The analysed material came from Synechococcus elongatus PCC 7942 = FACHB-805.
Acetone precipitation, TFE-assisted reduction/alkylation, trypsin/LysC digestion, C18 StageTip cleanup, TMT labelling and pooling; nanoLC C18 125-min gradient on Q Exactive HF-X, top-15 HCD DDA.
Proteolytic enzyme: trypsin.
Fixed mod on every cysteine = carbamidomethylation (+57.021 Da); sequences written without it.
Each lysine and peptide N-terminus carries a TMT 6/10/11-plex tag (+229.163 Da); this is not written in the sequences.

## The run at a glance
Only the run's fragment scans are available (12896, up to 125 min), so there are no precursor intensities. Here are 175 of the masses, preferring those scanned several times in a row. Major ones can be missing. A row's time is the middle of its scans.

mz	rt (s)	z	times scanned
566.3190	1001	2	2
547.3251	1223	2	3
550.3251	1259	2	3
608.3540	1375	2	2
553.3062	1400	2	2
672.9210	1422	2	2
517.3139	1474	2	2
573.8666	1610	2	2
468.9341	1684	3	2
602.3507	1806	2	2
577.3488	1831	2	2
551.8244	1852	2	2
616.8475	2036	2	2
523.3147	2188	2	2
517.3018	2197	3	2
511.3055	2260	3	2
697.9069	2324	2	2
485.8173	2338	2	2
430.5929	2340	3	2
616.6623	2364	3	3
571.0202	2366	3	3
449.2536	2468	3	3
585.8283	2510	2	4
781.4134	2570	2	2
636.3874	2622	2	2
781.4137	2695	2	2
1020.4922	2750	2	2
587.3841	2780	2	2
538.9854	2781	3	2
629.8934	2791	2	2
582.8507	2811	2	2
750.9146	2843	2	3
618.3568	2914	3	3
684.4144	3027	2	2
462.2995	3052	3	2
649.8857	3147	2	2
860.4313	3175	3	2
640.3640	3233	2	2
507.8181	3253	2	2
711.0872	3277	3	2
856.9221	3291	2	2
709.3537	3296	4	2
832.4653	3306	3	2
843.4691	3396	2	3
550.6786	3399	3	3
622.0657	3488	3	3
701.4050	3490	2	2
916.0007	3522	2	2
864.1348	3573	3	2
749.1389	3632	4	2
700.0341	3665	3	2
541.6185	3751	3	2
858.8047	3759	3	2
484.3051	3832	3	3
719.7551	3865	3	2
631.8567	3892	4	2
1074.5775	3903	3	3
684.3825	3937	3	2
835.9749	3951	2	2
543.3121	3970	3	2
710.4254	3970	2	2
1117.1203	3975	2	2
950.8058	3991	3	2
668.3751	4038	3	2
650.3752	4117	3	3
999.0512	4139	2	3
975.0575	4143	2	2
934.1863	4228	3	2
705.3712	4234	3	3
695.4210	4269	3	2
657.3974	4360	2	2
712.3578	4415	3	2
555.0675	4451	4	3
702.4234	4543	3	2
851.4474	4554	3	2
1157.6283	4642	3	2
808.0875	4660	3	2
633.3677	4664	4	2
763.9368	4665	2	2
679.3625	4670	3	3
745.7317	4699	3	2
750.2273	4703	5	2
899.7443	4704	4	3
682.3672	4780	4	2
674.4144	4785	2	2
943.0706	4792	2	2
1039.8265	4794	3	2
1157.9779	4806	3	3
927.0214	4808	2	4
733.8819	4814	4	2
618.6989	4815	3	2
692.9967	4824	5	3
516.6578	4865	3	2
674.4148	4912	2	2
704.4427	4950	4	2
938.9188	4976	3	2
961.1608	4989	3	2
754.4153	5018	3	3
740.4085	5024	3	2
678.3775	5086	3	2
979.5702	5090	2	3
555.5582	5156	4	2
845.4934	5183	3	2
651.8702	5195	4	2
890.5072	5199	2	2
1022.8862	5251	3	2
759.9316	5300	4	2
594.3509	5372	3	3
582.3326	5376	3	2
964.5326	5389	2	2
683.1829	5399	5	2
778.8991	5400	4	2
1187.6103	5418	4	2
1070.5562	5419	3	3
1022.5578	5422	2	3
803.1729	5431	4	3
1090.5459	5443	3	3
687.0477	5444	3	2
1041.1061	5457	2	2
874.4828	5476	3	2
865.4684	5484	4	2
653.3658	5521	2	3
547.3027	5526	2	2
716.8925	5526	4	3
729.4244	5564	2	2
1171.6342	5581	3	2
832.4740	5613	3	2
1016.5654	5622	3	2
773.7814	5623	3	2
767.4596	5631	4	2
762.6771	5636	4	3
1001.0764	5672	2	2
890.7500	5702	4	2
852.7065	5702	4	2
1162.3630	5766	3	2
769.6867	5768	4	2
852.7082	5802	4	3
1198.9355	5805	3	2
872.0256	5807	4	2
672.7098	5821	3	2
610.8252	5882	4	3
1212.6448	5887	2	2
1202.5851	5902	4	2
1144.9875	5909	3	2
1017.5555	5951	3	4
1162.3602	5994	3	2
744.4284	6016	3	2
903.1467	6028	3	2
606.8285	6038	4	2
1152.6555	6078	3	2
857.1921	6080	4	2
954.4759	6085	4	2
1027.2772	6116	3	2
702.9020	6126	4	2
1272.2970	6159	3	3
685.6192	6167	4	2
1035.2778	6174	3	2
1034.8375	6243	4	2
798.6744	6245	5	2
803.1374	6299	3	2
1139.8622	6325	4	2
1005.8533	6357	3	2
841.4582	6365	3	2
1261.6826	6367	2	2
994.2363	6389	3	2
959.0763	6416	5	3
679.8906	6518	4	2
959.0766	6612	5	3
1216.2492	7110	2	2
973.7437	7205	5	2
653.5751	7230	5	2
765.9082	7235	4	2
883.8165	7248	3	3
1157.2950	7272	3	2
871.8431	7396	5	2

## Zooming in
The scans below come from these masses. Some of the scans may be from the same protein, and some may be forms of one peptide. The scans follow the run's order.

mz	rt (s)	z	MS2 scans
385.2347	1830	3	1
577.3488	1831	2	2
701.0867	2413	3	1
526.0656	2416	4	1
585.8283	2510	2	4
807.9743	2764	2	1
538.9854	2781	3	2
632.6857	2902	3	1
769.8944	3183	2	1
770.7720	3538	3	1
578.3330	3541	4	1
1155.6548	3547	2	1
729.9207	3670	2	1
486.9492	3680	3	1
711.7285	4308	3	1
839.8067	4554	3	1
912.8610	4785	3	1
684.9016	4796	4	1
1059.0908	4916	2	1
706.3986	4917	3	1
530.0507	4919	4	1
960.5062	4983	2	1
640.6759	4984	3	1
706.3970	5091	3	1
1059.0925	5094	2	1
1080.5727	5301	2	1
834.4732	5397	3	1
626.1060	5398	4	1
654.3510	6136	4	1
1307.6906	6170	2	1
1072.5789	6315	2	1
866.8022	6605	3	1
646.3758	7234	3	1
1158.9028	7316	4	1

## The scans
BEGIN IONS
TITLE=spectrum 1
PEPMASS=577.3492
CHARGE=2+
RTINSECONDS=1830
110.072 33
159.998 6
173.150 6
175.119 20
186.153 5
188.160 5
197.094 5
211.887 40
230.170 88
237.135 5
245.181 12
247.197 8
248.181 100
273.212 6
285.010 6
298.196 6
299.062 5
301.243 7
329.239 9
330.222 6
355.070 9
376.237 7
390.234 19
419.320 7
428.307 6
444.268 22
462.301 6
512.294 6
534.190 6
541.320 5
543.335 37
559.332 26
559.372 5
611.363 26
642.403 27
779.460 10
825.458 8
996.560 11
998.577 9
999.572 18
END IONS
Ranking:
* VVDVHISR | 0.99
What each peak is:
y1 175.119
y4 512.294
y5 611.363
y7 825.458
b1 329.239
b2 428.307
b3 543.335
b4 642.403
b5 779.460
b5(2+) 390.234
a1 301.243
immonium H 110.072
cleaved tag 230.170

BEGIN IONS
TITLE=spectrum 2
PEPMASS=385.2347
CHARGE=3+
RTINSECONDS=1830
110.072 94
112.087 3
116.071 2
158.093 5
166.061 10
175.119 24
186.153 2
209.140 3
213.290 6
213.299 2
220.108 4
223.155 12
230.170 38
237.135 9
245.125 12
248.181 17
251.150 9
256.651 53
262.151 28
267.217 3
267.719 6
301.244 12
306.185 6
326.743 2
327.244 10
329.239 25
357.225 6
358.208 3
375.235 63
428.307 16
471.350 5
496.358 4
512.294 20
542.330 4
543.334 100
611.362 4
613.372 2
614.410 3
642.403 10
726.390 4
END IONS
Same neutral mass as scan 1, in a different charge state and at about the same time. Shared peaks include that scan's b1, b2, b3, b4, y1, y4 and y5.
Ranking:
* VVDVHISR | 0.99
What each peak is:
y1 175.119
y2 262.151
y3 375.235
y4 512.294
y4(2+) 256.651
y5 611.362
y5(2+) 306.185
y6 726.390
b1 329.239
b2 428.307
b3 543.334
b4 642.403
y1-NH3 158.093
y2-NH3 245.125
y3-H2O 357.225
y3-NH3 358.208
a1 301.244
a4 614.410
internal VH-CO 209.140
internal HI-CO 223.155
internal VH 237.135
internal HI 251.150
immonium H 110.072
immonium R-NH3 112.087
cleaved tag 230.170

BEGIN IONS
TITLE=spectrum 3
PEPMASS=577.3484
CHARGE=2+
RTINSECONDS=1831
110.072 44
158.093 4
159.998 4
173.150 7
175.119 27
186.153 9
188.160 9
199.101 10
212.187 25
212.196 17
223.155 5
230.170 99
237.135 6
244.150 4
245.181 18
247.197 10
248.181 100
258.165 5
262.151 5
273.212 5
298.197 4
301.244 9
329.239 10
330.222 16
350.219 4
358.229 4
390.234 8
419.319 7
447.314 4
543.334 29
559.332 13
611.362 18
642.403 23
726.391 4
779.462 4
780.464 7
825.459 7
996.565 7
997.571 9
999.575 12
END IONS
The same neutral mass as scan 2, at another charge and at about the same time. Shared peaks include scan 2's b1, b3, b4, y1, y2, y5 and y6.
Ranking:
* VVDVHISR | 0.99
What each peak is:
y1 175.119
y2 262.151
y5 611.362
y6 726.391
y7 825.459
b1 329.239
b3 543.334
b4 642.403
b5 779.462
b5(2+) 390.234
y1-NH3 158.093
a1 301.244
internal VHI 350.219
immonium H 110.072
cleaved tag 230.170

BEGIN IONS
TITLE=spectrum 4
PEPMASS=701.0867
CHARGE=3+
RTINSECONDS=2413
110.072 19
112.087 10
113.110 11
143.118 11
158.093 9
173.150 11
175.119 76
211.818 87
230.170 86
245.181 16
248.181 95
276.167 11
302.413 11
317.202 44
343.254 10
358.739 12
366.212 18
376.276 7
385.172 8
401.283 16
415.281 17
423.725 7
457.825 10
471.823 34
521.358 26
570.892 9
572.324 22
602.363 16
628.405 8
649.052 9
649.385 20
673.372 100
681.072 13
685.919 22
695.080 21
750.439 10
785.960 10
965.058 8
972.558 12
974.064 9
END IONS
Ranking:
* EKILVVDDEASIRR | 0.99
What each peak is:
y1 175.119
y6(2+) 366.212
y7(2+) 423.725
b2(2+) 358.739
b3(2+) 415.281
b4(2+) 471.823
b5(2+) 521.358
b6(2+) 570.892
b7(2+) 628.405
b8(2+) 685.919
b9(2+) 750.439
b10(2+) 785.960
y1-NH3 158.093
parent-H2O(3+) 695.080
immonium R-NH3 112.087
cleaved tag 230.170

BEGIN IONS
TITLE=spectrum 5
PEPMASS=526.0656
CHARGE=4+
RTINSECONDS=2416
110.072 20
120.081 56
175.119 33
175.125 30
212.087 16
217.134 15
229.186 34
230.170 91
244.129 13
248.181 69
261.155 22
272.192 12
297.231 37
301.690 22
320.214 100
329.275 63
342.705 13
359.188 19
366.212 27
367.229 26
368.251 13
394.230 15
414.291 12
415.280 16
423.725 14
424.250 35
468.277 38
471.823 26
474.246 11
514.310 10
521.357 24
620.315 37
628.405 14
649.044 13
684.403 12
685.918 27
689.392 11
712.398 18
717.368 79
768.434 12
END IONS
Same neutral mass as scan 4, in a different charge state and at about the same time. The peaks in common include that scan's b3(2+), b4(2+), b5(2+), b7(2+), b8(2+), y1, y6(2+) and y7(2+).
Ranking:
* EKILVVDDEASIRR | 0.99
What each peak is:
y1 175.119
y5(2+) 301.690
y6(2+) 366.212
y7(2+) 423.725
b3(2+) 415.280
b4(2+) 471.823
b5(2+) 521.357
b7(2+) 628.405
b8(2+) 685.918
y4-NH3 514.310
cleaved tag 230.170

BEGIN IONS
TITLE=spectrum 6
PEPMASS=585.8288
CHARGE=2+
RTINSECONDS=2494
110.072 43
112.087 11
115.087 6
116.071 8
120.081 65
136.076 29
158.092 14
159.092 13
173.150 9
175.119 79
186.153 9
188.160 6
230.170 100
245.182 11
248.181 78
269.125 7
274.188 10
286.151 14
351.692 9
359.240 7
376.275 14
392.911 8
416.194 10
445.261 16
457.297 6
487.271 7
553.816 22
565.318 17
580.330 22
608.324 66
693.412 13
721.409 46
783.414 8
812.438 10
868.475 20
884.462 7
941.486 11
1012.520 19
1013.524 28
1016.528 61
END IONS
Ranking:
* GTGYLFQR | 0.99
What each peak is:
y1 175.119
y6 783.414
y7 884.462
b3 445.261
b4 608.324
b5 721.409
b6 868.475
y1-NH3 158.092
y2-NH3 286.151
a4 580.330
a5 693.412
immonium R-NH3 112.087
immonium F 120.081
immonium Y 136.076
cleaved tag 230.170

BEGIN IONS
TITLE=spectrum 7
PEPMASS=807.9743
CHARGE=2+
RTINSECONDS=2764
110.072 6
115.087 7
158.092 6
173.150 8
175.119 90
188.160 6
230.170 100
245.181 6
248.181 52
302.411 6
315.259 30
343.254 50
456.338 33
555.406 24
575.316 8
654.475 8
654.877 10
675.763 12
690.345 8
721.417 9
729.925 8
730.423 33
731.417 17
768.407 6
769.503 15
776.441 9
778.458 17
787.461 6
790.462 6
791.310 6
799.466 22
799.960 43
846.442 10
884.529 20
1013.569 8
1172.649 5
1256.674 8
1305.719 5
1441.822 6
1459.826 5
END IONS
Ranking:
* ILVVDDEASIRR | 0.99
What each peak is:
y1 175.119
y6 731.417
y7 846.442
b1 343.254
b2 456.338
b3 555.406
b4 654.475
b5 769.503
b6 884.529
b7 1013.569
y1-NH3 158.092
a1 315.259
parent-NH3(2+) 799.466
cleaved tag 230.170

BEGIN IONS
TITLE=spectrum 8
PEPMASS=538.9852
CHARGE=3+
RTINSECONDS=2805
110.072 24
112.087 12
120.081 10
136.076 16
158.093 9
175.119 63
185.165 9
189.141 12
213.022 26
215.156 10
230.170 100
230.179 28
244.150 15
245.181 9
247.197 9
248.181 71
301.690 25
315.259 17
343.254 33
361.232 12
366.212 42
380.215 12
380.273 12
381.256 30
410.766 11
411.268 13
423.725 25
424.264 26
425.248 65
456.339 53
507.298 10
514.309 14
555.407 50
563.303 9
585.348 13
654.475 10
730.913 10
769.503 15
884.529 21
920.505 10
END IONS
The same neutral mass as scan 7, at another charge. Recurring here: scan 7's b1, b2, b3, b4, b5, b6 and y1.
Ranking:
* ILVVDDEASIRR | 0.99
What each peak is:
y1 175.119
y5(2+) 301.690
y6(2+) 366.212
y7(2+) 423.725
b1 343.254
b2 456.339
b3 555.407
b4 654.475
b5 769.503
b6 884.529
y1-NH3 158.093
y4-NH3 514.309
y5-NH3 585.348
a1 315.259
immonium R-NH3 112.087
cleaved tag 230.170

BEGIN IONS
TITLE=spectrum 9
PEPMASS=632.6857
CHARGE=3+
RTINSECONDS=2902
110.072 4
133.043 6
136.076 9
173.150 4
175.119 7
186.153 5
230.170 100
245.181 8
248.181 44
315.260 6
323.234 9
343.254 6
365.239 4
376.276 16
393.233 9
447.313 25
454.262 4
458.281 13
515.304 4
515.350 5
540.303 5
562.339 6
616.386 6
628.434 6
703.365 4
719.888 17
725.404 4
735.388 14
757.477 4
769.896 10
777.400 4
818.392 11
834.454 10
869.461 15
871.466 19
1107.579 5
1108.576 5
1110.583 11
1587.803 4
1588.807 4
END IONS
Ranking:
* LDGYGVCQELRK | 0.99
What each peak is:
y1 376.276
y3(2+) 323.234
y10(2+) 719.888
y11(2+) 777.400
b1 343.254
b2 458.281
b3 515.304
b5 735.388
b6 834.454
y2-NH3 515.350
y3-NH3 628.434
y4-NH3 757.477
a1 315.260
immonium C(cam) 133.043
immonium Y 136.076
cleaved tag 230.170

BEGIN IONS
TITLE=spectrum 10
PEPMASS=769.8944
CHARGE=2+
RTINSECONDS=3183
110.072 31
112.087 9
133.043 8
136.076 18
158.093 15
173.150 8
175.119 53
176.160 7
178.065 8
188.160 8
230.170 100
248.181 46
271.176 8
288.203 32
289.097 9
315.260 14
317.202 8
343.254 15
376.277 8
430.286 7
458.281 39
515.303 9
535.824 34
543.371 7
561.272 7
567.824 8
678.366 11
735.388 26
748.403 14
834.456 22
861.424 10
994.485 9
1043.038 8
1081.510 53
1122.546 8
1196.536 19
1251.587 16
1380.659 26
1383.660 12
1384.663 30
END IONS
Against scan 9, this peptide measures about 357.26 Da lighter. Shared peaks include that scan's b1, b2, b3, b5 and b6.
Ranking:
* LDGYGVCQELR | 0.99
What each peak is:
y1 175.119
y2 288.203
y7 861.424
y9 1081.510
y10 1196.536
b1 343.254
b2 458.281
b3 515.303
b4 678.366
b5 735.388
b6 834.456
b7 994.485
b8 1122.546
b9 1251.587
y1-NH3 158.093
y2-NH3 271.176
a1 315.260
a2 430.286
internal CQ 289.097
immonium R-NH3 112.087
immonium C(cam) 133.043
immonium Y 136.076
cleaved tag 230.170

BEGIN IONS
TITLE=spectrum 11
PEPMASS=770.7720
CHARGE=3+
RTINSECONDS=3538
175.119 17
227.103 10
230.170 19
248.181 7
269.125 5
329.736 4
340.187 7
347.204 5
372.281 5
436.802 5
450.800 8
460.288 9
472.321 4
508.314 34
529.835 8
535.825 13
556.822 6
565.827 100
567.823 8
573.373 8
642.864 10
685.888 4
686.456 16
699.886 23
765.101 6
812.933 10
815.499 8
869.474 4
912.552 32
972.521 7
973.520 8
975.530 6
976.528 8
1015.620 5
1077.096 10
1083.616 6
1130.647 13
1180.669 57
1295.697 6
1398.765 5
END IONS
Ranking:
* AKLEDDPGNPELILTAR | 0.99
What each peak is:
y1 175.119
y3 347.204
y4 460.288
y5 573.373
y6 686.456
y7 815.499
y8 912.552
y10 1083.616
y11 1180.669
y12 1295.697
b2(2+) 329.736
b4(2+) 450.800
b5 1015.620
b5(2+) 508.314
b6 1130.647
b6(2+) 565.827
b8(2+) 642.864
b9 1398.765
b9(2+) 699.886
b11(2+) 812.933
b12(2+) 869.474
b6-H2O(2+) 556.822
parent-NH3(3+) 765.101
internal PE 227.103
internal PGN 269.125
internal PEL 340.187
cleaved tag 230.170

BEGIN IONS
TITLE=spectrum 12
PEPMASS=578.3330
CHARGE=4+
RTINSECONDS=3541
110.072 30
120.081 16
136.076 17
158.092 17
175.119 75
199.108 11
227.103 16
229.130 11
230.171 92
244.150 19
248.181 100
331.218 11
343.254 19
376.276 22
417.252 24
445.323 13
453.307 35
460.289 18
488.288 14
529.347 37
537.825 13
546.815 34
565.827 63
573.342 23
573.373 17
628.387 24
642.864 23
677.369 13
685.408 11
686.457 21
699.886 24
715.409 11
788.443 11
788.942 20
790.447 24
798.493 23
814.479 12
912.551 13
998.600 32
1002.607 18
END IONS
The same neutral mass as scan 11, at another charge and at about the same time. Shared peaks include scan 11's b6(2+), b8(2+), b9(2+), y1, y4, y5, y6 and y8.
Ranking:
* AKLEDDPGNPELILTAR | 0.90
What each peak is:
y1 175.119
y4 460.289
y5 573.373
y6 686.457
y8 912.551
b6(2+) 565.827
b8(2+) 642.864
b9(2+) 699.886
y1-NH3 158.092
y2-NH3 229.130
b5-NH3 998.600
cleaved tag 230.171
Another precursor seems to contribute: LVADGLLAR (2+), giving y5 529.347, b4 628.387, b5 685.408, y7 715.409, b6 798.493, y8 814.479

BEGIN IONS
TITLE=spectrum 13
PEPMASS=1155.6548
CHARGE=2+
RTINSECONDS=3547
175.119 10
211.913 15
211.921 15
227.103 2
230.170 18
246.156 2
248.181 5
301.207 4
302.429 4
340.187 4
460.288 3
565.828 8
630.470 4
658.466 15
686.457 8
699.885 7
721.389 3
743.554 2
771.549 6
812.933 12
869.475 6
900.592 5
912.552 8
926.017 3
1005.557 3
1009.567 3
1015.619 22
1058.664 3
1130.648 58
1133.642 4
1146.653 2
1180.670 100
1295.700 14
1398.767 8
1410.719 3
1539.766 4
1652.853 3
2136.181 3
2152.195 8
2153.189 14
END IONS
The same neutral mass as scan 11, in a different charge state and at about the same time. Shared peaks include that scan's b11(2+), b12(2+), y1, y4, y6, y8, y11 and y12.
Ranking:
* AKLEDDPGNPELILTAR | 0.99
What each peak is:
y1 175.119
y2 246.156
y4 460.288
y6 686.457
y8 912.552
y11 1180.670
y12 1295.700
y13 1410.719
y14 1539.766
y15 1652.853
y16(2+) 1005.557
b1 301.207
b2 658.466
b3 771.549
b4 900.592
b5 1015.619
b6 1130.648
b9 1398.767
b9(2+) 699.885
b11(2+) 812.933
b12(2+) 869.475
b13(2+) 926.017
b16 2136.181
y9-NH3 1009.567
a2 630.470
a3 743.554
parent-H2O(2+) 1146.653
internal PE 227.103
internal PEL 340.187
cleaved tag 230.170

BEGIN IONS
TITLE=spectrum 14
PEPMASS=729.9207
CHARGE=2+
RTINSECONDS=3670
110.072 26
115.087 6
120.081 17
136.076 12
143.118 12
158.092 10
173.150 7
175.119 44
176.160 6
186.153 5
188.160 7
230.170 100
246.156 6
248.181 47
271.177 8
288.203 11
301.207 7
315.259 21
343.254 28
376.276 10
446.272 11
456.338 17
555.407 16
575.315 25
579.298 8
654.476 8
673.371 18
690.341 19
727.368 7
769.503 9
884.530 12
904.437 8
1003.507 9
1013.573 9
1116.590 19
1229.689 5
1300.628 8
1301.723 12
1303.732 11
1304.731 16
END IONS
Against scan 8, this peptide measures about 156.11 Da lighter. Recurring here: that scan's b1, b2, b3, b4, b5, b6 and y1.
Ranking:
* ILVVDDEASIR | 0.99
What each peak is:
y1 175.119
y2 288.203
y4 446.272
y5 575.315
y6 690.341
y8 904.437
y9 1003.507
y10 1116.590
b1 343.254
b2 456.338
b3 555.407
b4 654.476
b5 769.503
b6 884.530
b7 1013.573
y1-NH3 158.092
y2-NH3 271.177
a1 315.259
cleaved tag 230.170

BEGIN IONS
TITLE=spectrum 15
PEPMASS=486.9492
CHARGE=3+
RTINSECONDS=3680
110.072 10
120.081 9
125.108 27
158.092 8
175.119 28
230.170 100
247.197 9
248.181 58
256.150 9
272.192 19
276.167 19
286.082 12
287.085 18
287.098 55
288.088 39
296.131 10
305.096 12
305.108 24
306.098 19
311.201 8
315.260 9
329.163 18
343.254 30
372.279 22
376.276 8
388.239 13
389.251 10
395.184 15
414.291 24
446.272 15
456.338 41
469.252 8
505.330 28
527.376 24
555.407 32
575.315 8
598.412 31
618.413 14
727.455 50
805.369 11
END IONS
Same neutral mass as scan 14, at another charge and at about the same time. Recurring here: scan 14's b1, b2, b3, y1, y4 and y5.
Ranking:
* ILVVDDEASIR | 0.99
What each peak is:
y1 175.119
y4 446.272
y5 575.315
y7 805.369
b1 343.254
b2 456.338
b3 555.407
y1-NH3 158.092
a1 315.260
cleaved tag 230.170

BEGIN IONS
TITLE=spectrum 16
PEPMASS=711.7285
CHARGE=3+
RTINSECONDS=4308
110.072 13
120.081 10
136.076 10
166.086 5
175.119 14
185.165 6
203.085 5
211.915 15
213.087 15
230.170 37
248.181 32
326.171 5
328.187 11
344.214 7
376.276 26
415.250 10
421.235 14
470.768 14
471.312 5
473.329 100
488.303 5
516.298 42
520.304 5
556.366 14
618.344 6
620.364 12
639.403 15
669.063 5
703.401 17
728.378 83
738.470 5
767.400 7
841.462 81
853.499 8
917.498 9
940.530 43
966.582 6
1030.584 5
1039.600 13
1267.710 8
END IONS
Ranking:
* NATPDLVVLDVM[Oxidation]M[Oxidation]PK | 0.99
What each peak is:
y1 376.276
y2 473.329
y3 620.364
y4 767.400
y10(2+) 703.401
b1 344.214
b2 415.250
b3 516.298
b5 728.378
b6 841.462
b7 940.530
b8 1039.600
b10 1267.710
y3-CH4SO 556.366
y6-CH4SO 917.498
y7-CH4SO 1030.584
a3 488.303
internal PD 213.087
internal PDL 326.171
internal DLV 328.187
cleaved tag 230.170

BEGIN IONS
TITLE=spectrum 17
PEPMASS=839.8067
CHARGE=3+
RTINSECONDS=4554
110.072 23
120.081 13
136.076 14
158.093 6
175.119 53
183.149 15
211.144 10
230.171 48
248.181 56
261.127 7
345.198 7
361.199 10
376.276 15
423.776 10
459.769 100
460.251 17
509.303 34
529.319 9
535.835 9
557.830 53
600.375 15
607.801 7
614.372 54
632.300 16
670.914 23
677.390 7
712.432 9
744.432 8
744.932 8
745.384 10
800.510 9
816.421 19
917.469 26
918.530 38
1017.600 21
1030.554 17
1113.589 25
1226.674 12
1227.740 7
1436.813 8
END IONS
Ranking:
* KESDVPIIM[Oxidation]LTALGDVADR | 0.99
What each peak is:
y1 175.119
y4 460.251
y6 632.300
y7 745.384
y8 816.421
y9 917.469
y10 1030.554
b4 918.530
b4(2+) 459.769
b5 1017.600
b5(2+) 509.303
b6(2+) 557.830
b7 1227.740
b7(2+) 614.372
b8(2+) 670.914
b9(2+) 744.432
y1-NH3 158.093
y11-CH4SO 1113.589
y12-CH4SO 1226.674
y14-CH4SO 1436.813
internal PI-CO 183.149
internal PI 211.144
internal IM[Oxidation] 261.127
cleaved tag 230.171
b9(2+) iso1 744.932

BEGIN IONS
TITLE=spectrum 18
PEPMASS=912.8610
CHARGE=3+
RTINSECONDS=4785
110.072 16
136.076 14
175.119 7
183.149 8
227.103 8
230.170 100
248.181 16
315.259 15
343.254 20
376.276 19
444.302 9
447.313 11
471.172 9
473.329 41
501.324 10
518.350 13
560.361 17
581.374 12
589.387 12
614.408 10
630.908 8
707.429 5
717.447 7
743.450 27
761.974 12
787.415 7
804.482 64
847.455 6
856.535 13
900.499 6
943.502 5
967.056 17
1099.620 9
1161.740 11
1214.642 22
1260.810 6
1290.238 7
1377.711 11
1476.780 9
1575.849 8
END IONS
Ranking:
* ITGLELGADDYVVKPFSPK | 0.99
What each peak is:
y1 376.276
y2 473.329
y3 560.361
y4 707.429
y5 804.482
y6 1161.740
y6(2+) 581.374
y7 1260.810
y7(2+) 630.908
y9(2+) 761.974
b1 343.254
b2 444.302
b3 501.324
b4 614.408
b5 743.450
b6 856.535
b9 1099.620
b10 1214.642
b11 1377.711
b12 1476.780
b13 1575.849
b14(2+) 967.056
a1 315.259
immonium Y 136.076
cleaved tag 230.170

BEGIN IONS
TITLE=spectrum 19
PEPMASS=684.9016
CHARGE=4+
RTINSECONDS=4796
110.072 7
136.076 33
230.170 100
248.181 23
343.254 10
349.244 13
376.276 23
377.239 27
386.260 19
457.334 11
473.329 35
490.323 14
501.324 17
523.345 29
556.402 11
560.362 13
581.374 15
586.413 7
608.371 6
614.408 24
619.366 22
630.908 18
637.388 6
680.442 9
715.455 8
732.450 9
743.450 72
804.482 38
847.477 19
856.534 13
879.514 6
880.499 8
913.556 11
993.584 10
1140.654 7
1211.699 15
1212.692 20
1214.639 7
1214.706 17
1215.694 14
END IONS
The same neutral mass as scan 18, in a different charge state and at about the same time. Shared peaks include that scan's b6, b10, y1, y2, y3, y5, y6(2+) and y7(2+).
Ranking:
* ITGLELGADDYVVKPFSPK | 0.99
What each peak is:
y1 376.276
y2 473.329
y3 560.362
y5 804.482
y6(2+) 581.374
y7(2+) 630.908
y8(2+) 680.442
b1 343.254
b3 501.324
b4 614.408
b5 743.450
b6 856.534
b7 913.556
b10 1214.639
a4 586.413
a5 715.455
internal VK 457.334
internal VVK 556.402
immonium Y 136.076
cleaved tag 230.170
Another precursor seems to contribute: FIELNFK (2+), giving b2 490.323, y2 523.345, b3 619.366, y3 637.388, b4 732.450, y5 879.514

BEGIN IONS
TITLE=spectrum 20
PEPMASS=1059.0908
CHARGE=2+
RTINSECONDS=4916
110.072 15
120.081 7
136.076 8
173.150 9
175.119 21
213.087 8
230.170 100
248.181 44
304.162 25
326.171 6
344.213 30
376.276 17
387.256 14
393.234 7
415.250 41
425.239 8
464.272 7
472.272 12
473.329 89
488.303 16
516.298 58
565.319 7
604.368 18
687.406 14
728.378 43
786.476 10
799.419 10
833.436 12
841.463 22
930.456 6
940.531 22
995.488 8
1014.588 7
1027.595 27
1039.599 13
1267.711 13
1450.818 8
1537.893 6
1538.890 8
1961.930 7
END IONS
Relative to scan 16, this peptide measures about 16.00 Da lighter. Recurring here: scan 16's b3, b5, b6, b7, b8, b10, y1 and y2. Moved by the same mass: that scan's y3 to 604.368.
Ranking:
* NATPDLVVLDVM[Oxidation]MPK | 0.98
What each peak is:
y1 376.276
y2 473.329
y3 604.368
b1 344.213
b2 415.250
b3 516.298
b5 728.378
b6 841.463
b7 940.531
b8 1039.599
b10 1267.711
y4-CH4SO 687.406
y5-CH4SO 786.476
y7-CH4SO 1014.588
y12-CH4SO 1537.893
a2 387.256
a3 488.303
internal PD 213.087
internal PDL 326.171
internal PDLV 425.239
cleaved tag 230.170
y12-CH4SO iso1 1538.890

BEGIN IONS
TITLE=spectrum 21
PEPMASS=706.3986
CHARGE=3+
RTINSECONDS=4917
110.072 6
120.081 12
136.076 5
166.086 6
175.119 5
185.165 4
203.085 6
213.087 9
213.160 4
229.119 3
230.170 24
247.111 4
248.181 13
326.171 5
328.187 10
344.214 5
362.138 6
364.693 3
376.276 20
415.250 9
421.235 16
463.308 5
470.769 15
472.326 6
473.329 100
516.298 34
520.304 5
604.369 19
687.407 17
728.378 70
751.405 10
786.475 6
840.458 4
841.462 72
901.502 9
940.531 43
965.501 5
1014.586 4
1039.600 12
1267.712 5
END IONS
The same neutral mass as scan 20, at another charge and at about the same time. Shared peaks include scan 20's b5, b6, b7, b8, b10, y1, y2 and y3.
Ranking:
* NATPDLVVLDVM[Oxidation]MPK | 0.98
What each peak is:
y1 376.276
y2 473.329
y3 604.369
y4 751.405
y6 965.501
b1 344.214
b2 415.250
b3 516.298
b5 728.378
b6 841.462
b7 940.531
b8 1039.600
b10 1267.712
y4-CH4SO 687.407
y5-CH4SO 786.475
y6-CH4SO 901.502
y7-CH4SO 1014.586
internal LV-CO 185.165
internal PD 213.087
internal LV 213.160
internal DL 229.119
internal VM[Oxidation] 247.111
internal PDL 326.171
internal DLV 328.187
internal DVM[Oxidation] 362.138
cleaved tag 230.170

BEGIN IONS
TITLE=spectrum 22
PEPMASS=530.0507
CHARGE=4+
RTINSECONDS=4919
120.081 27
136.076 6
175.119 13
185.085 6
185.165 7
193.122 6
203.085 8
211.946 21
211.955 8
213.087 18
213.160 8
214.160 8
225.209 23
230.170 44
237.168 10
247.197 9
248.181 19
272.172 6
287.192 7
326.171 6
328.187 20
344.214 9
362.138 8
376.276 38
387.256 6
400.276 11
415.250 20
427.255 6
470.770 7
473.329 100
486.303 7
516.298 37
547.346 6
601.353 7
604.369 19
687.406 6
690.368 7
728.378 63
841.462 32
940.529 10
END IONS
Same neutral mass as scan 21, in a different charge state and at about the same time. Recurring here: scan 21's b2, b3, b5, b6, b7, y1, y2 and y3.
Ranking:
* NATPDLVVLDVM[Oxidation]MPK | 0.98
What each peak is:
y1 376.276
y2 473.329
y2(2+) 237.168
y3 604.369
b1 344.214
b2 415.250
b3 516.298
b5 728.378
b6 841.462
b7 940.529
y4-CH4SO 687.406
a2 387.256
internal LV-CO 185.165
internal PD 213.087
internal LV 213.160
internal PDL 326.171
internal DLV 328.187
internal DVM[Oxidation] 362.138
internal DLVV 427.255
cleaved tag 230.170

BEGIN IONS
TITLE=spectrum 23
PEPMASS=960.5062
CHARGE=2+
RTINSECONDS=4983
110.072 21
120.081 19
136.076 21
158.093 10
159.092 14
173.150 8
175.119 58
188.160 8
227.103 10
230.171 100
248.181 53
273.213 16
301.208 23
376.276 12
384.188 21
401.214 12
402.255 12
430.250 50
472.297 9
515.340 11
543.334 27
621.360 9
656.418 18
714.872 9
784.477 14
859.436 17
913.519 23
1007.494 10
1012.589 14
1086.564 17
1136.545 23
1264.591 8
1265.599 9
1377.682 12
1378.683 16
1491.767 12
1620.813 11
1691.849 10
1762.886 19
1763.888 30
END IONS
Ranking:
* AEILQEVWGYTPER | 0.99
What each peak is:
y1 175.119
y3 401.214
y8 1007.494
y9 1136.545
y10 1264.591
y11 1377.682
b1 301.208
b2 430.250
b3 543.334
b4 656.418
b5 784.477
b6 913.519
b7 1012.589
y1-NH3 158.093
y3-NH3 384.188
a1 273.213
a2 402.255
a3 515.340
internal PE 227.103
immonium Y 136.076
immonium W 159.092
cleaved tag 230.171
y10 iso1 1265.599
y11 iso1 1378.683

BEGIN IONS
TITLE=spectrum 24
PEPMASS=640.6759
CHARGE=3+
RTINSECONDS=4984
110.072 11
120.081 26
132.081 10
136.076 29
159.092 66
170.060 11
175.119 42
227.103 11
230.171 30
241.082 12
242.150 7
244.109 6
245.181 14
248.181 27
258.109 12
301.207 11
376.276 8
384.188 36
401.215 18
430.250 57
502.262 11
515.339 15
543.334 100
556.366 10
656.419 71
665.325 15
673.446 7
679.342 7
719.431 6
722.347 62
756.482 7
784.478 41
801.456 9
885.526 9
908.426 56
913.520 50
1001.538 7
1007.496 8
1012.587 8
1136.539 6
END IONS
The same neutral mass as scan 23, in a different charge state and at about the same time. Shared peaks include scan 23's b4, b5, b6, b7, y1, y3, y8 and y9.
Ranking:
* AEILQEVWGYTPER | 0.99
What each peak is:
y1 175.119
y3 401.215
y4 502.262
y5 665.325
y6 722.347
y7 908.426
y8 1007.496
y9 1136.539
b1 301.207
b2 430.250
b3 543.334
b4 656.419
b5 784.478
b6 913.520
b7 1012.587
y3-NH3 384.188
a3 515.339
a5 756.482
a6 885.526
internal PE 227.103
internal LQ 242.150
internal WG 244.109
internal QE 258.109
immonium Y 136.076
immonium W 159.092
cleaved tag 230.171

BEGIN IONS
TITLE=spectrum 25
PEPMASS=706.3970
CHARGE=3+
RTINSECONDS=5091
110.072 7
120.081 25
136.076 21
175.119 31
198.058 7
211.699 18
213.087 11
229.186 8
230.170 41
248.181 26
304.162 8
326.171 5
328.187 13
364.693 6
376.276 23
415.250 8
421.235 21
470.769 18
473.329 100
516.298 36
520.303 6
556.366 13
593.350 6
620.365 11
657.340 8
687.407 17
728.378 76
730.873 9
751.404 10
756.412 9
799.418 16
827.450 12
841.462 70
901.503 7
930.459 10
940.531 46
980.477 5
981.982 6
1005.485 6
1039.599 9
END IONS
The same neutral mass as scan 20, at another charge, but 3 min later. A modification may sit on another residue here, which would move the fragments between the two sites. Recurring here: that scan's b2, b3, b5, b6, b7, b8, y1 and y2.
Ranking:
* NATPDLVVLDVMM[Oxidation]PK | 0.95
What each peak is:
y1 376.276
y2 473.329
y3 620.365
y4 751.404
b2 415.250
b3 516.298
b5 728.378
b6 841.462
b7 940.531
b8 1039.599
y3-CH4SO 556.366
y4-CH4SO 687.407
y6-CH4SO 901.503
internal PD 213.087
internal PDL 326.171
internal DLV 328.187
cleaved tag 230.170

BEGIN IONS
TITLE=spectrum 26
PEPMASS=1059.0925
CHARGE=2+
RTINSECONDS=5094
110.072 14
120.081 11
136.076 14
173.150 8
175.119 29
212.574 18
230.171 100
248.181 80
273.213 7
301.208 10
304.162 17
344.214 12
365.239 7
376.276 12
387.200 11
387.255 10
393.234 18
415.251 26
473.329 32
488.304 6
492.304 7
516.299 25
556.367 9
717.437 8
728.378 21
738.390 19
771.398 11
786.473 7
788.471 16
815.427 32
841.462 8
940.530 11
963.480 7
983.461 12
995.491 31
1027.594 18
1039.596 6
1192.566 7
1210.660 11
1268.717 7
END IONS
Same neutral mass as scan 25, in a different charge state and at about the same time. A modification may sit on another residue here, which would move the fragments between the two sites. Shared peaks include that scan's b2, b3, b5, b6, b7, b8, y1 and y2.
Ranking:
* NATPDLVVLDVM[Oxidation]MPK | 0.50
* NATPDLVVLDVMM[Oxidation]PK | 0.50
Same sequence; the site is what is uncertain.
What each peak is (top candidate):
y1 376.276
y2 473.329
b1 344.214
b2 415.251
b3 516.299
b5 728.378
b6 841.462
b7 940.530
b8 1039.596
y5-CH4SO 786.473
a2 387.255
a3 488.304
cleaved tag 230.171

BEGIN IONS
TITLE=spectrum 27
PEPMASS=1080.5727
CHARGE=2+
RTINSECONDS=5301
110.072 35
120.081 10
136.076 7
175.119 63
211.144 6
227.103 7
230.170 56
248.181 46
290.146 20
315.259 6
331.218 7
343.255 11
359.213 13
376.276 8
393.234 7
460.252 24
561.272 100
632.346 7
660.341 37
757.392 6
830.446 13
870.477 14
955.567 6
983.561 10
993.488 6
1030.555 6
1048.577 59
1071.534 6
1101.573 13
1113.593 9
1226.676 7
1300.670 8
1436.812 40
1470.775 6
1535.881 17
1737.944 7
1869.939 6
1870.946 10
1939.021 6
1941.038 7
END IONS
Compared with scan 17, the neutral mass is about 357.27 Da lighter. Recurring here: scan 17's y1, y4 and y10. Shifted by that mass: scan 17's b4 to 561.272 (b3 here), b5 to 660.341 (b4 here), b7 to 870.477 (b6 here).
Ranking:
* ESDVPIIM[Oxidation]LTALGDVADR | 0.99
What each peak is:
y1 175.119
y2 290.146
y4 460.252
y10 1030.555
b1 359.213
b3 561.272
b4 660.341
b5 757.392
b6 870.477
b7 983.561
y11-CH4SO 1113.593
y12-CH4SO 1226.676
y14-CH4SO 1436.812
y15-CH4SO 1535.881
y17-CH4SO 1737.944
a1 331.218
a4 632.346
a7 955.567
parent-CH4SO(2+) 1048.577
internal PI 211.144
cleaved tag 230.170

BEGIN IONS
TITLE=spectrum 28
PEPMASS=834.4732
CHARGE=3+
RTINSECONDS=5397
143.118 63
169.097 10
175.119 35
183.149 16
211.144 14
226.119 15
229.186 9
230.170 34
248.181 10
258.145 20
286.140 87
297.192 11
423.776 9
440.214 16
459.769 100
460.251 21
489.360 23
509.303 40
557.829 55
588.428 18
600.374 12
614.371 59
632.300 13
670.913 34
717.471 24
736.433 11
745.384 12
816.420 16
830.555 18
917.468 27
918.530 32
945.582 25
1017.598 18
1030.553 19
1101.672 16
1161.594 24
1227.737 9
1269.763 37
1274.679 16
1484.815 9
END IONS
Relative to scan 17, this peptide measures about 16.00 Da lighter. Recurring here: scan 17's b8(2+), y1, y4, y6, y7, y8, y9 and y10. Moved by the same mass, divided by the ion's charge: that scan's b9(2+) to 736.433.
Ranking:
* KESDVPIIMLTALGDVADR | 0.99
What each peak is:
y1 175.119
y4 460.251
y6 632.300
y7 745.384
y8 816.420
y9 917.468
y10 1030.553
y11 1161.594
y12 1274.679
y14 1484.815
b4 918.530
b4(2+) 459.769
b5 1017.598
b5(2+) 509.303
b6(2+) 557.829
b7 1227.737
b7(2+) 614.371
b8(2+) 670.913
b9(2+) 736.433
internal PI-CO 183.149
internal PI 211.144
internal LGD 286.140
cleaved tag 230.170

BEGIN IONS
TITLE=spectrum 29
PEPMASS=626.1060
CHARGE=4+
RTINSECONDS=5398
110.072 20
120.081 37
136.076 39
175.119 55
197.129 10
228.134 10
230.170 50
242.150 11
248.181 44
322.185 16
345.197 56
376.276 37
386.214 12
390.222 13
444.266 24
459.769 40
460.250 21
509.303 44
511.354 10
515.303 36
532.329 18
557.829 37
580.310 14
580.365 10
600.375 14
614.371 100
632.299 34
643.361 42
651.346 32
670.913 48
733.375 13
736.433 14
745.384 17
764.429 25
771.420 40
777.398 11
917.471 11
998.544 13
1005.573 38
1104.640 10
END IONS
The same neutral mass as scan 28, in a different charge state and at about the same time. Shared peaks include scan 28's b7(2+), b8(2+), b9(2+), y1, y4, y6, y7 and y9.
Ranking:
* KESDVPIIMLTALGDVADR | 0.99
What each peak is:
y1 175.119
y4 460.250
y6 632.299
y7 745.384
y9 917.471
b4(2+) 459.769
b5(2+) 509.303
b6(2+) 557.829
b7(2+) 614.371
b8(2+) 670.913
b9(2+) 736.433
internal ALG 242.150
cleaved tag 230.170
Another precursor seems to contribute: VDAQQVGALIALYER (3+), giving b2 444.266, b3 515.303, y4 580.310, b4 643.361, y5 651.346, y6 764.429, b5 771.420, b8 998.544, y9 1005.573, y10 1104.640

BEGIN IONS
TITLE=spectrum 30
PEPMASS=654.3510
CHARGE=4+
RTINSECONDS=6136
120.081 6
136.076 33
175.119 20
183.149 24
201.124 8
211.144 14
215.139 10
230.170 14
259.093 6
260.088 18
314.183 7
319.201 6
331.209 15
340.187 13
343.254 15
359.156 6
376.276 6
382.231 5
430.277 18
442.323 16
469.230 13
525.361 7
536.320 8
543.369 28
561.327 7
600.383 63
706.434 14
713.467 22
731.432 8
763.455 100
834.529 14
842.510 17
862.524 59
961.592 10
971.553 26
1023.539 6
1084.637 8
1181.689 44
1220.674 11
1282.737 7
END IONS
Ranking:
* LAM[Oxidation]IGYEVVTAADGEEALITFR | 0.90
What each peak is:
y1 175.119
y4 536.320
b1 343.254
b3 561.327
b5 731.432
b7 1023.539
immonium F 120.081
immonium Y 136.076
cleaved tag 230.170
Another precursor seems to contribute: LVTYGVVSGDITPIEEIGIVGVR (4+), giving y3 331.209, y4 430.277, b2 442.323, b3 543.369, y6 600.383, b4 706.434, y7 713.467, b5 763.455, y8 842.510, b6 862.524, b7 961.592, y9 971.553, y10 1084.637, y11 1181.689, b10 1220.674, y12 1282.737

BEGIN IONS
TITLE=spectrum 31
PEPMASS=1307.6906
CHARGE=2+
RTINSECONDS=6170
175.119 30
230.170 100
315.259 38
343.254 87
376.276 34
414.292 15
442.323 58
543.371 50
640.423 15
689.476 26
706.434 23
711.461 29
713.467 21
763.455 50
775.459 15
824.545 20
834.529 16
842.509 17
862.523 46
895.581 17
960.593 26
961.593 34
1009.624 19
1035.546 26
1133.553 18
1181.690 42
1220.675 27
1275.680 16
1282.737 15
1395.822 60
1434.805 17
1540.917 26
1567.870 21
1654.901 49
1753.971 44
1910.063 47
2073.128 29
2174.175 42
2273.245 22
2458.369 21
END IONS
Ranking:
* LAM[Oxidation]IGYEVVTAADGEEALITFR | 0.60
What each peak is:
y1 175.119
y9 1035.546
b1 343.254
b2 414.292
y10-NH3 1133.553
a1 315.259
parent-CH4SO(2+) 1275.680
cleaved tag 230.170
Another precursor seems to contribute: LVTYGVVSGDITPIEEIGIVGVR (2+), giving b2 442.323, b3 543.371, b4 706.434, y7 713.467, b5 763.455, y8 842.509, b6 862.523, b7 961.593, y11 1181.690, b10 1220.675, y12 1282.737, y13 1395.822, b12 1434.805, y15 1567.870, y16 1654.901, y17 1753.971, y19 1910.063, b18 2073.128, y21 2174.175, y22 2273.245

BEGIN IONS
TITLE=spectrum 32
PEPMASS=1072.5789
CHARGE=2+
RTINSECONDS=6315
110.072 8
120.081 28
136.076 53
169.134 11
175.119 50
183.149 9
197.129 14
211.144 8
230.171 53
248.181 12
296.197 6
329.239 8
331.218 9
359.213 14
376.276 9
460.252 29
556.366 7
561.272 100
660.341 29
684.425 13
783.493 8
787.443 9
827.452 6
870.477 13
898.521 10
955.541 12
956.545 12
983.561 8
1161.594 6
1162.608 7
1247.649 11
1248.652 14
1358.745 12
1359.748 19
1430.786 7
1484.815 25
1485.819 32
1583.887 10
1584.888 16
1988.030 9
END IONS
Against scan 27, this peptide measures about 15.99 Da lighter. The peaks in common include scan 27's b1, b3, b4, b6, b7, y1 and y4.
Ranking:
* ESDVPIIMLTALGDVADR | 0.90
What each peak is:
y1 175.119
y4 460.252
y11 1161.594
y14 1484.815
y15 1583.887
b1 359.213
b3 561.272
b4 660.341
b6 870.477
b7 983.561
a1 331.218
internal VP-CO 169.134
internal PI-CO 183.149
internal VP 197.129
internal PI 211.144
cleaved tag 230.171
y11 iso1 1162.608
y14 iso1 1485.819
y15 iso1 1584.888
Another precursor seems to contribute: VLNQVDGYEYFQVAPVVFEGAVGSAGLR (3+), giving b3 556.366, b4 684.425, b5 783.493, y9 787.443, b6 898.521, b7 955.541, b9 1247.649, y14 1358.745

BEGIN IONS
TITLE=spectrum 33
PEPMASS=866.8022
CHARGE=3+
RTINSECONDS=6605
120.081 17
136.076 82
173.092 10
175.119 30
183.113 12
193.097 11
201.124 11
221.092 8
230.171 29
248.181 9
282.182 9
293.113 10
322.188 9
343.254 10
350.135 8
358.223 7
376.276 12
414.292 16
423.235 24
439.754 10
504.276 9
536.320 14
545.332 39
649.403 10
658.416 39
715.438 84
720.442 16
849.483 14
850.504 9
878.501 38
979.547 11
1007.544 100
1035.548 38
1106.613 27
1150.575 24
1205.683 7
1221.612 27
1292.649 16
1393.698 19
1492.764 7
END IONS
Relative to scan 30, this peptide measures about 15.99 Da lighter. The peaks in common include scan 30's b1, y1 and y4. Shifted by that mass: scan 30's b3 to 545.332, b5 to 715.438, b7 to 1007.544.
Ranking:
* LAMIGYEVVTAADGEEALITFR | 0.90
What each peak is:
y1 175.119
y2 322.188
y3 423.235
y4 536.320
y5 649.403
y6 720.442
y7 849.483
y9 1035.548
y10 1150.575
y11 1221.612
y12 1292.649
y13 1393.698
y14 1492.764
b1 343.254
b2 414.292
b3 545.332
b4 658.416
b5 715.438
b6 878.501
b7 1007.544
b8 1106.613
b9 1205.683
a6 850.504
a7 979.547
internal TA 173.092
internal VT-H2O 183.113
internal GY-CO 193.097
internal VT 201.124
internal GY 221.092
internal YE 293.113
internal GYE 350.135
immonium F 120.081
immonium Y 136.076
cleaved tag 230.171

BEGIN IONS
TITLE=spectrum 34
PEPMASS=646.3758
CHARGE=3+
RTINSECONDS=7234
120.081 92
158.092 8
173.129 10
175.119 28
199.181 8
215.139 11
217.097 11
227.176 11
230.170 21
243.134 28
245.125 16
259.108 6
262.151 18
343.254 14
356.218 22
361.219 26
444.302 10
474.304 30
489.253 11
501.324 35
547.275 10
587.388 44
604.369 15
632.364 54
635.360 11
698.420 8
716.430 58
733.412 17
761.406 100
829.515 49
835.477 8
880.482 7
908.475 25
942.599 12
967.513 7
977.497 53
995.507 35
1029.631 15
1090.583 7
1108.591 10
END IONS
Ranking:
* LTGMEFSLLELLVSR | 0.99
What each peak is:
y1 175.119
y2 262.151
y3 361.219
y4 474.304
y5 587.388
y6 716.430
y7 829.515
y8 942.599
y9 1029.631
b1 343.254
b2 444.302
b3 501.324
b4 632.364
b5 761.406
b6 908.475
b7 995.507
b8 1108.591
y1-NH3 158.092
y2-NH3 245.125
y6-H2O 698.420
b7-H2O 977.497
b8-H2O 1090.583
a4 604.369
a5 733.412
a6 880.482
a7 967.513
internal LL-CO 199.181
internal LE-CO 215.139
internal LL 227.176
internal LE 243.134
internal LLE 356.218
immonium F 120.081
cleaved tag 230.170

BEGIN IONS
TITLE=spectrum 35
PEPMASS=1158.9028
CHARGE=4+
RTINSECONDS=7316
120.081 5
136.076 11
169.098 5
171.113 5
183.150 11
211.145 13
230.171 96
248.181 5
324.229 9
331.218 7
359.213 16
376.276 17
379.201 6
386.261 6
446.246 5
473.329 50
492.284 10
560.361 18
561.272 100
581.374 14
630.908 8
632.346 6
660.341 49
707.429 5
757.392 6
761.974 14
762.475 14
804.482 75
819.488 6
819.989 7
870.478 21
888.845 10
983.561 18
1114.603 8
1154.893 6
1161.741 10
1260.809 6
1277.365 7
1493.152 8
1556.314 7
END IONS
Against scan 19, this peptide measures about 1896.00 Da heavier. Recurring here: that scan's y1, y2, y3, y5, y6(2+) and y7(2+).
Ranking:
* ESDVPIIMLTALGDVADRITGLELGADDYVVKPFSPK | 0.90
What each peak is:
y1 376.276
y2 473.329
y3 560.361
y4 707.429
y5 804.482
y6 1161.741
y6(2+) 581.374
y7 1260.809
y7(2+) 630.908
y9(2+) 761.974
y10(2+) 819.488
b1 359.213
b2 446.246
b3 561.272
b4 660.341
b5 757.392
b6 870.478
b7 983.561
b8 1114.603
a1 331.218
a4 632.346
internal LG 171.113
internal PI-CO 183.150
internal PI 211.145
internal PII 324.229
immonium F 120.081
immonium Y 136.076
cleaved tag 230.171
y9(2+) iso1 762.475
y10(2+) iso1 819.989

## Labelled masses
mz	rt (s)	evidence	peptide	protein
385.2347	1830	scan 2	VVDVHISR	Probable transcriptional regulator ycf27 (Q31N86)
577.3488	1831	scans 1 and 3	VVDVHISR	Probable transcriptional regulator ycf27 (Q31N86)
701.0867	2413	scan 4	EKILVVDDEASIRR	Probable transcriptional regulator ycf27 (Q31N86)
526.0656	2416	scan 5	EKILVVDDEASIRR	Probable transcriptional regulator ycf27 (Q31N86)
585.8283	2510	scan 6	GTGYLFQR	Probable transcriptional regulator ycf27 (Q31N86)
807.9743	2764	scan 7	ILVVDDEASIRR	Probable transcriptional regulator ycf27 (Q31N86)
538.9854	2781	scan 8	ILVVDDEASIRR	Probable transcriptional regulator ycf27 (Q31N86)
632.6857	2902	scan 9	LDGYGVCQELRK	Probable transcriptional regulator ycf27 (Q31N86)
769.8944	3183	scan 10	LDGYGVCQELR	Probable transcriptional regulator ycf27 (Q31N86)
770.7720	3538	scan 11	AKLEDDPGNPELILTAR	Probable transcriptional regulator ycf27 (Q31N86)
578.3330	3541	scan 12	AKLEDDPGNPELILTAR	Probable transcriptional regulator ycf27 (Q31N86)
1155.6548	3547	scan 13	AKLEDDPGNPELILTAR	Probable transcriptional regulator ycf27 (Q31N86)
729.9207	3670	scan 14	ILVVDDEASIR	Probable transcriptional regulator ycf27 (Q31N86)
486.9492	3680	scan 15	ILVVDDEASIR	Probable transcriptional regulator ycf27 (Q31N86)
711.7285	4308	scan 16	NATPDLVVLDVM[Oxidation]M[Oxidation]PK	Probable transcriptional regulator ycf27 (Q31N86)
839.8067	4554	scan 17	KESDVPIIM[Oxidation]LTALGDVADR	Probable transcriptional regulator ycf27 (Q31N86)
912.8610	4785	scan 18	ITGLELGADDYVVKPFSPK	Probable transcriptional regulator ycf27 (Q31N86)
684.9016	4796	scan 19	ITGLELGADDYVVKPFSPK	Probable transcriptional regulator ycf27 (Q31N86)
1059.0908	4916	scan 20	NATPDLVVLDVM[Oxidation]MPK	Probable transcriptional regulator ycf27 (Q31N86)
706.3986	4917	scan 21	NATPDLVVLDVM[Oxidation]MPK	Probable transcriptional regulator ycf27 (Q31N86)
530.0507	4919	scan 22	NATPDLVVLDVM[Oxidation]MPK	Probable transcriptional regulator ycf27 (Q31N86)
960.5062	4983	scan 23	AEILQEVWGYTPER	Probable transcriptional regulator ycf27 (Q31N86)
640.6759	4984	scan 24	AEILQEVWGYTPER	Probable transcriptional regulator ycf27 (Q31N86)
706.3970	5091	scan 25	NATPDLVVLDVMM[Oxidation]PK	Probable transcriptional regulator ycf27 (Q31N86)
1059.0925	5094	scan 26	NATPDLVVLDVM[Oxidation]MPK (site uncertain)	Probable transcriptional regulator ycf27 (Q31N86)
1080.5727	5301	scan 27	ESDVPIIM[Oxidation]LTALGDVADR	Probable transcriptional regulator ycf27 (Q31N86)
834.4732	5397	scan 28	KESDVPIIMLTALGDVADR	Probable transcriptional regulator ycf27 (Q31N86)
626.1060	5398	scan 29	KESDVPIIMLTALGDVADR	Probable transcriptional regulator ycf27 (Q31N86)
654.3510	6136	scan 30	LAM[Oxidation]IGYEVVTAADGEEALITFR	Probable transcriptional regulator ycf27 (Q31N86)
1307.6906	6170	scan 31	LAM[Oxidation]IGYEVVTAADGEEALITFR (uncertain)	Probable transcriptional regulator ycf27 (Q31N86), if the peptide is right
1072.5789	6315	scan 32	ESDVPIIMLTALGDVADR	Probable transcriptional regulator ycf27 (Q31N86)
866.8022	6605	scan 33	LAMIGYEVVTAADGEEALITFR	Probable transcriptional regulator ycf27 (Q31N86)
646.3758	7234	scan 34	LTGMEFSLLELLVSR	Probable transcriptional regulator ycf27 (Q31N86)
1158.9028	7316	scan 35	ESDVPIIMLTALGDVADRITGLELGADDYVVKPFSPK	Probable transcriptional regulator ycf27 (Q31N86)

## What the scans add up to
- Scans 1, 2, 3, 4, 5, 6, 7, 8, 9, 10, 11, 12, 13, 14, 15, 16, 17, 18, 19, 20, 21, 22, 23, 24, 25, 26, 27, 28, 29, 30, 32, 33, 34 and 35: 16 peptides of Probable transcriptional regulator ycf27 (Synpcc7942_1453, Q31N86). These scans cover residues 6-19, 25-110, 160-174, 182-195, 201-208 and 211-235 of its 244 residues. Scan 31 may belong here too.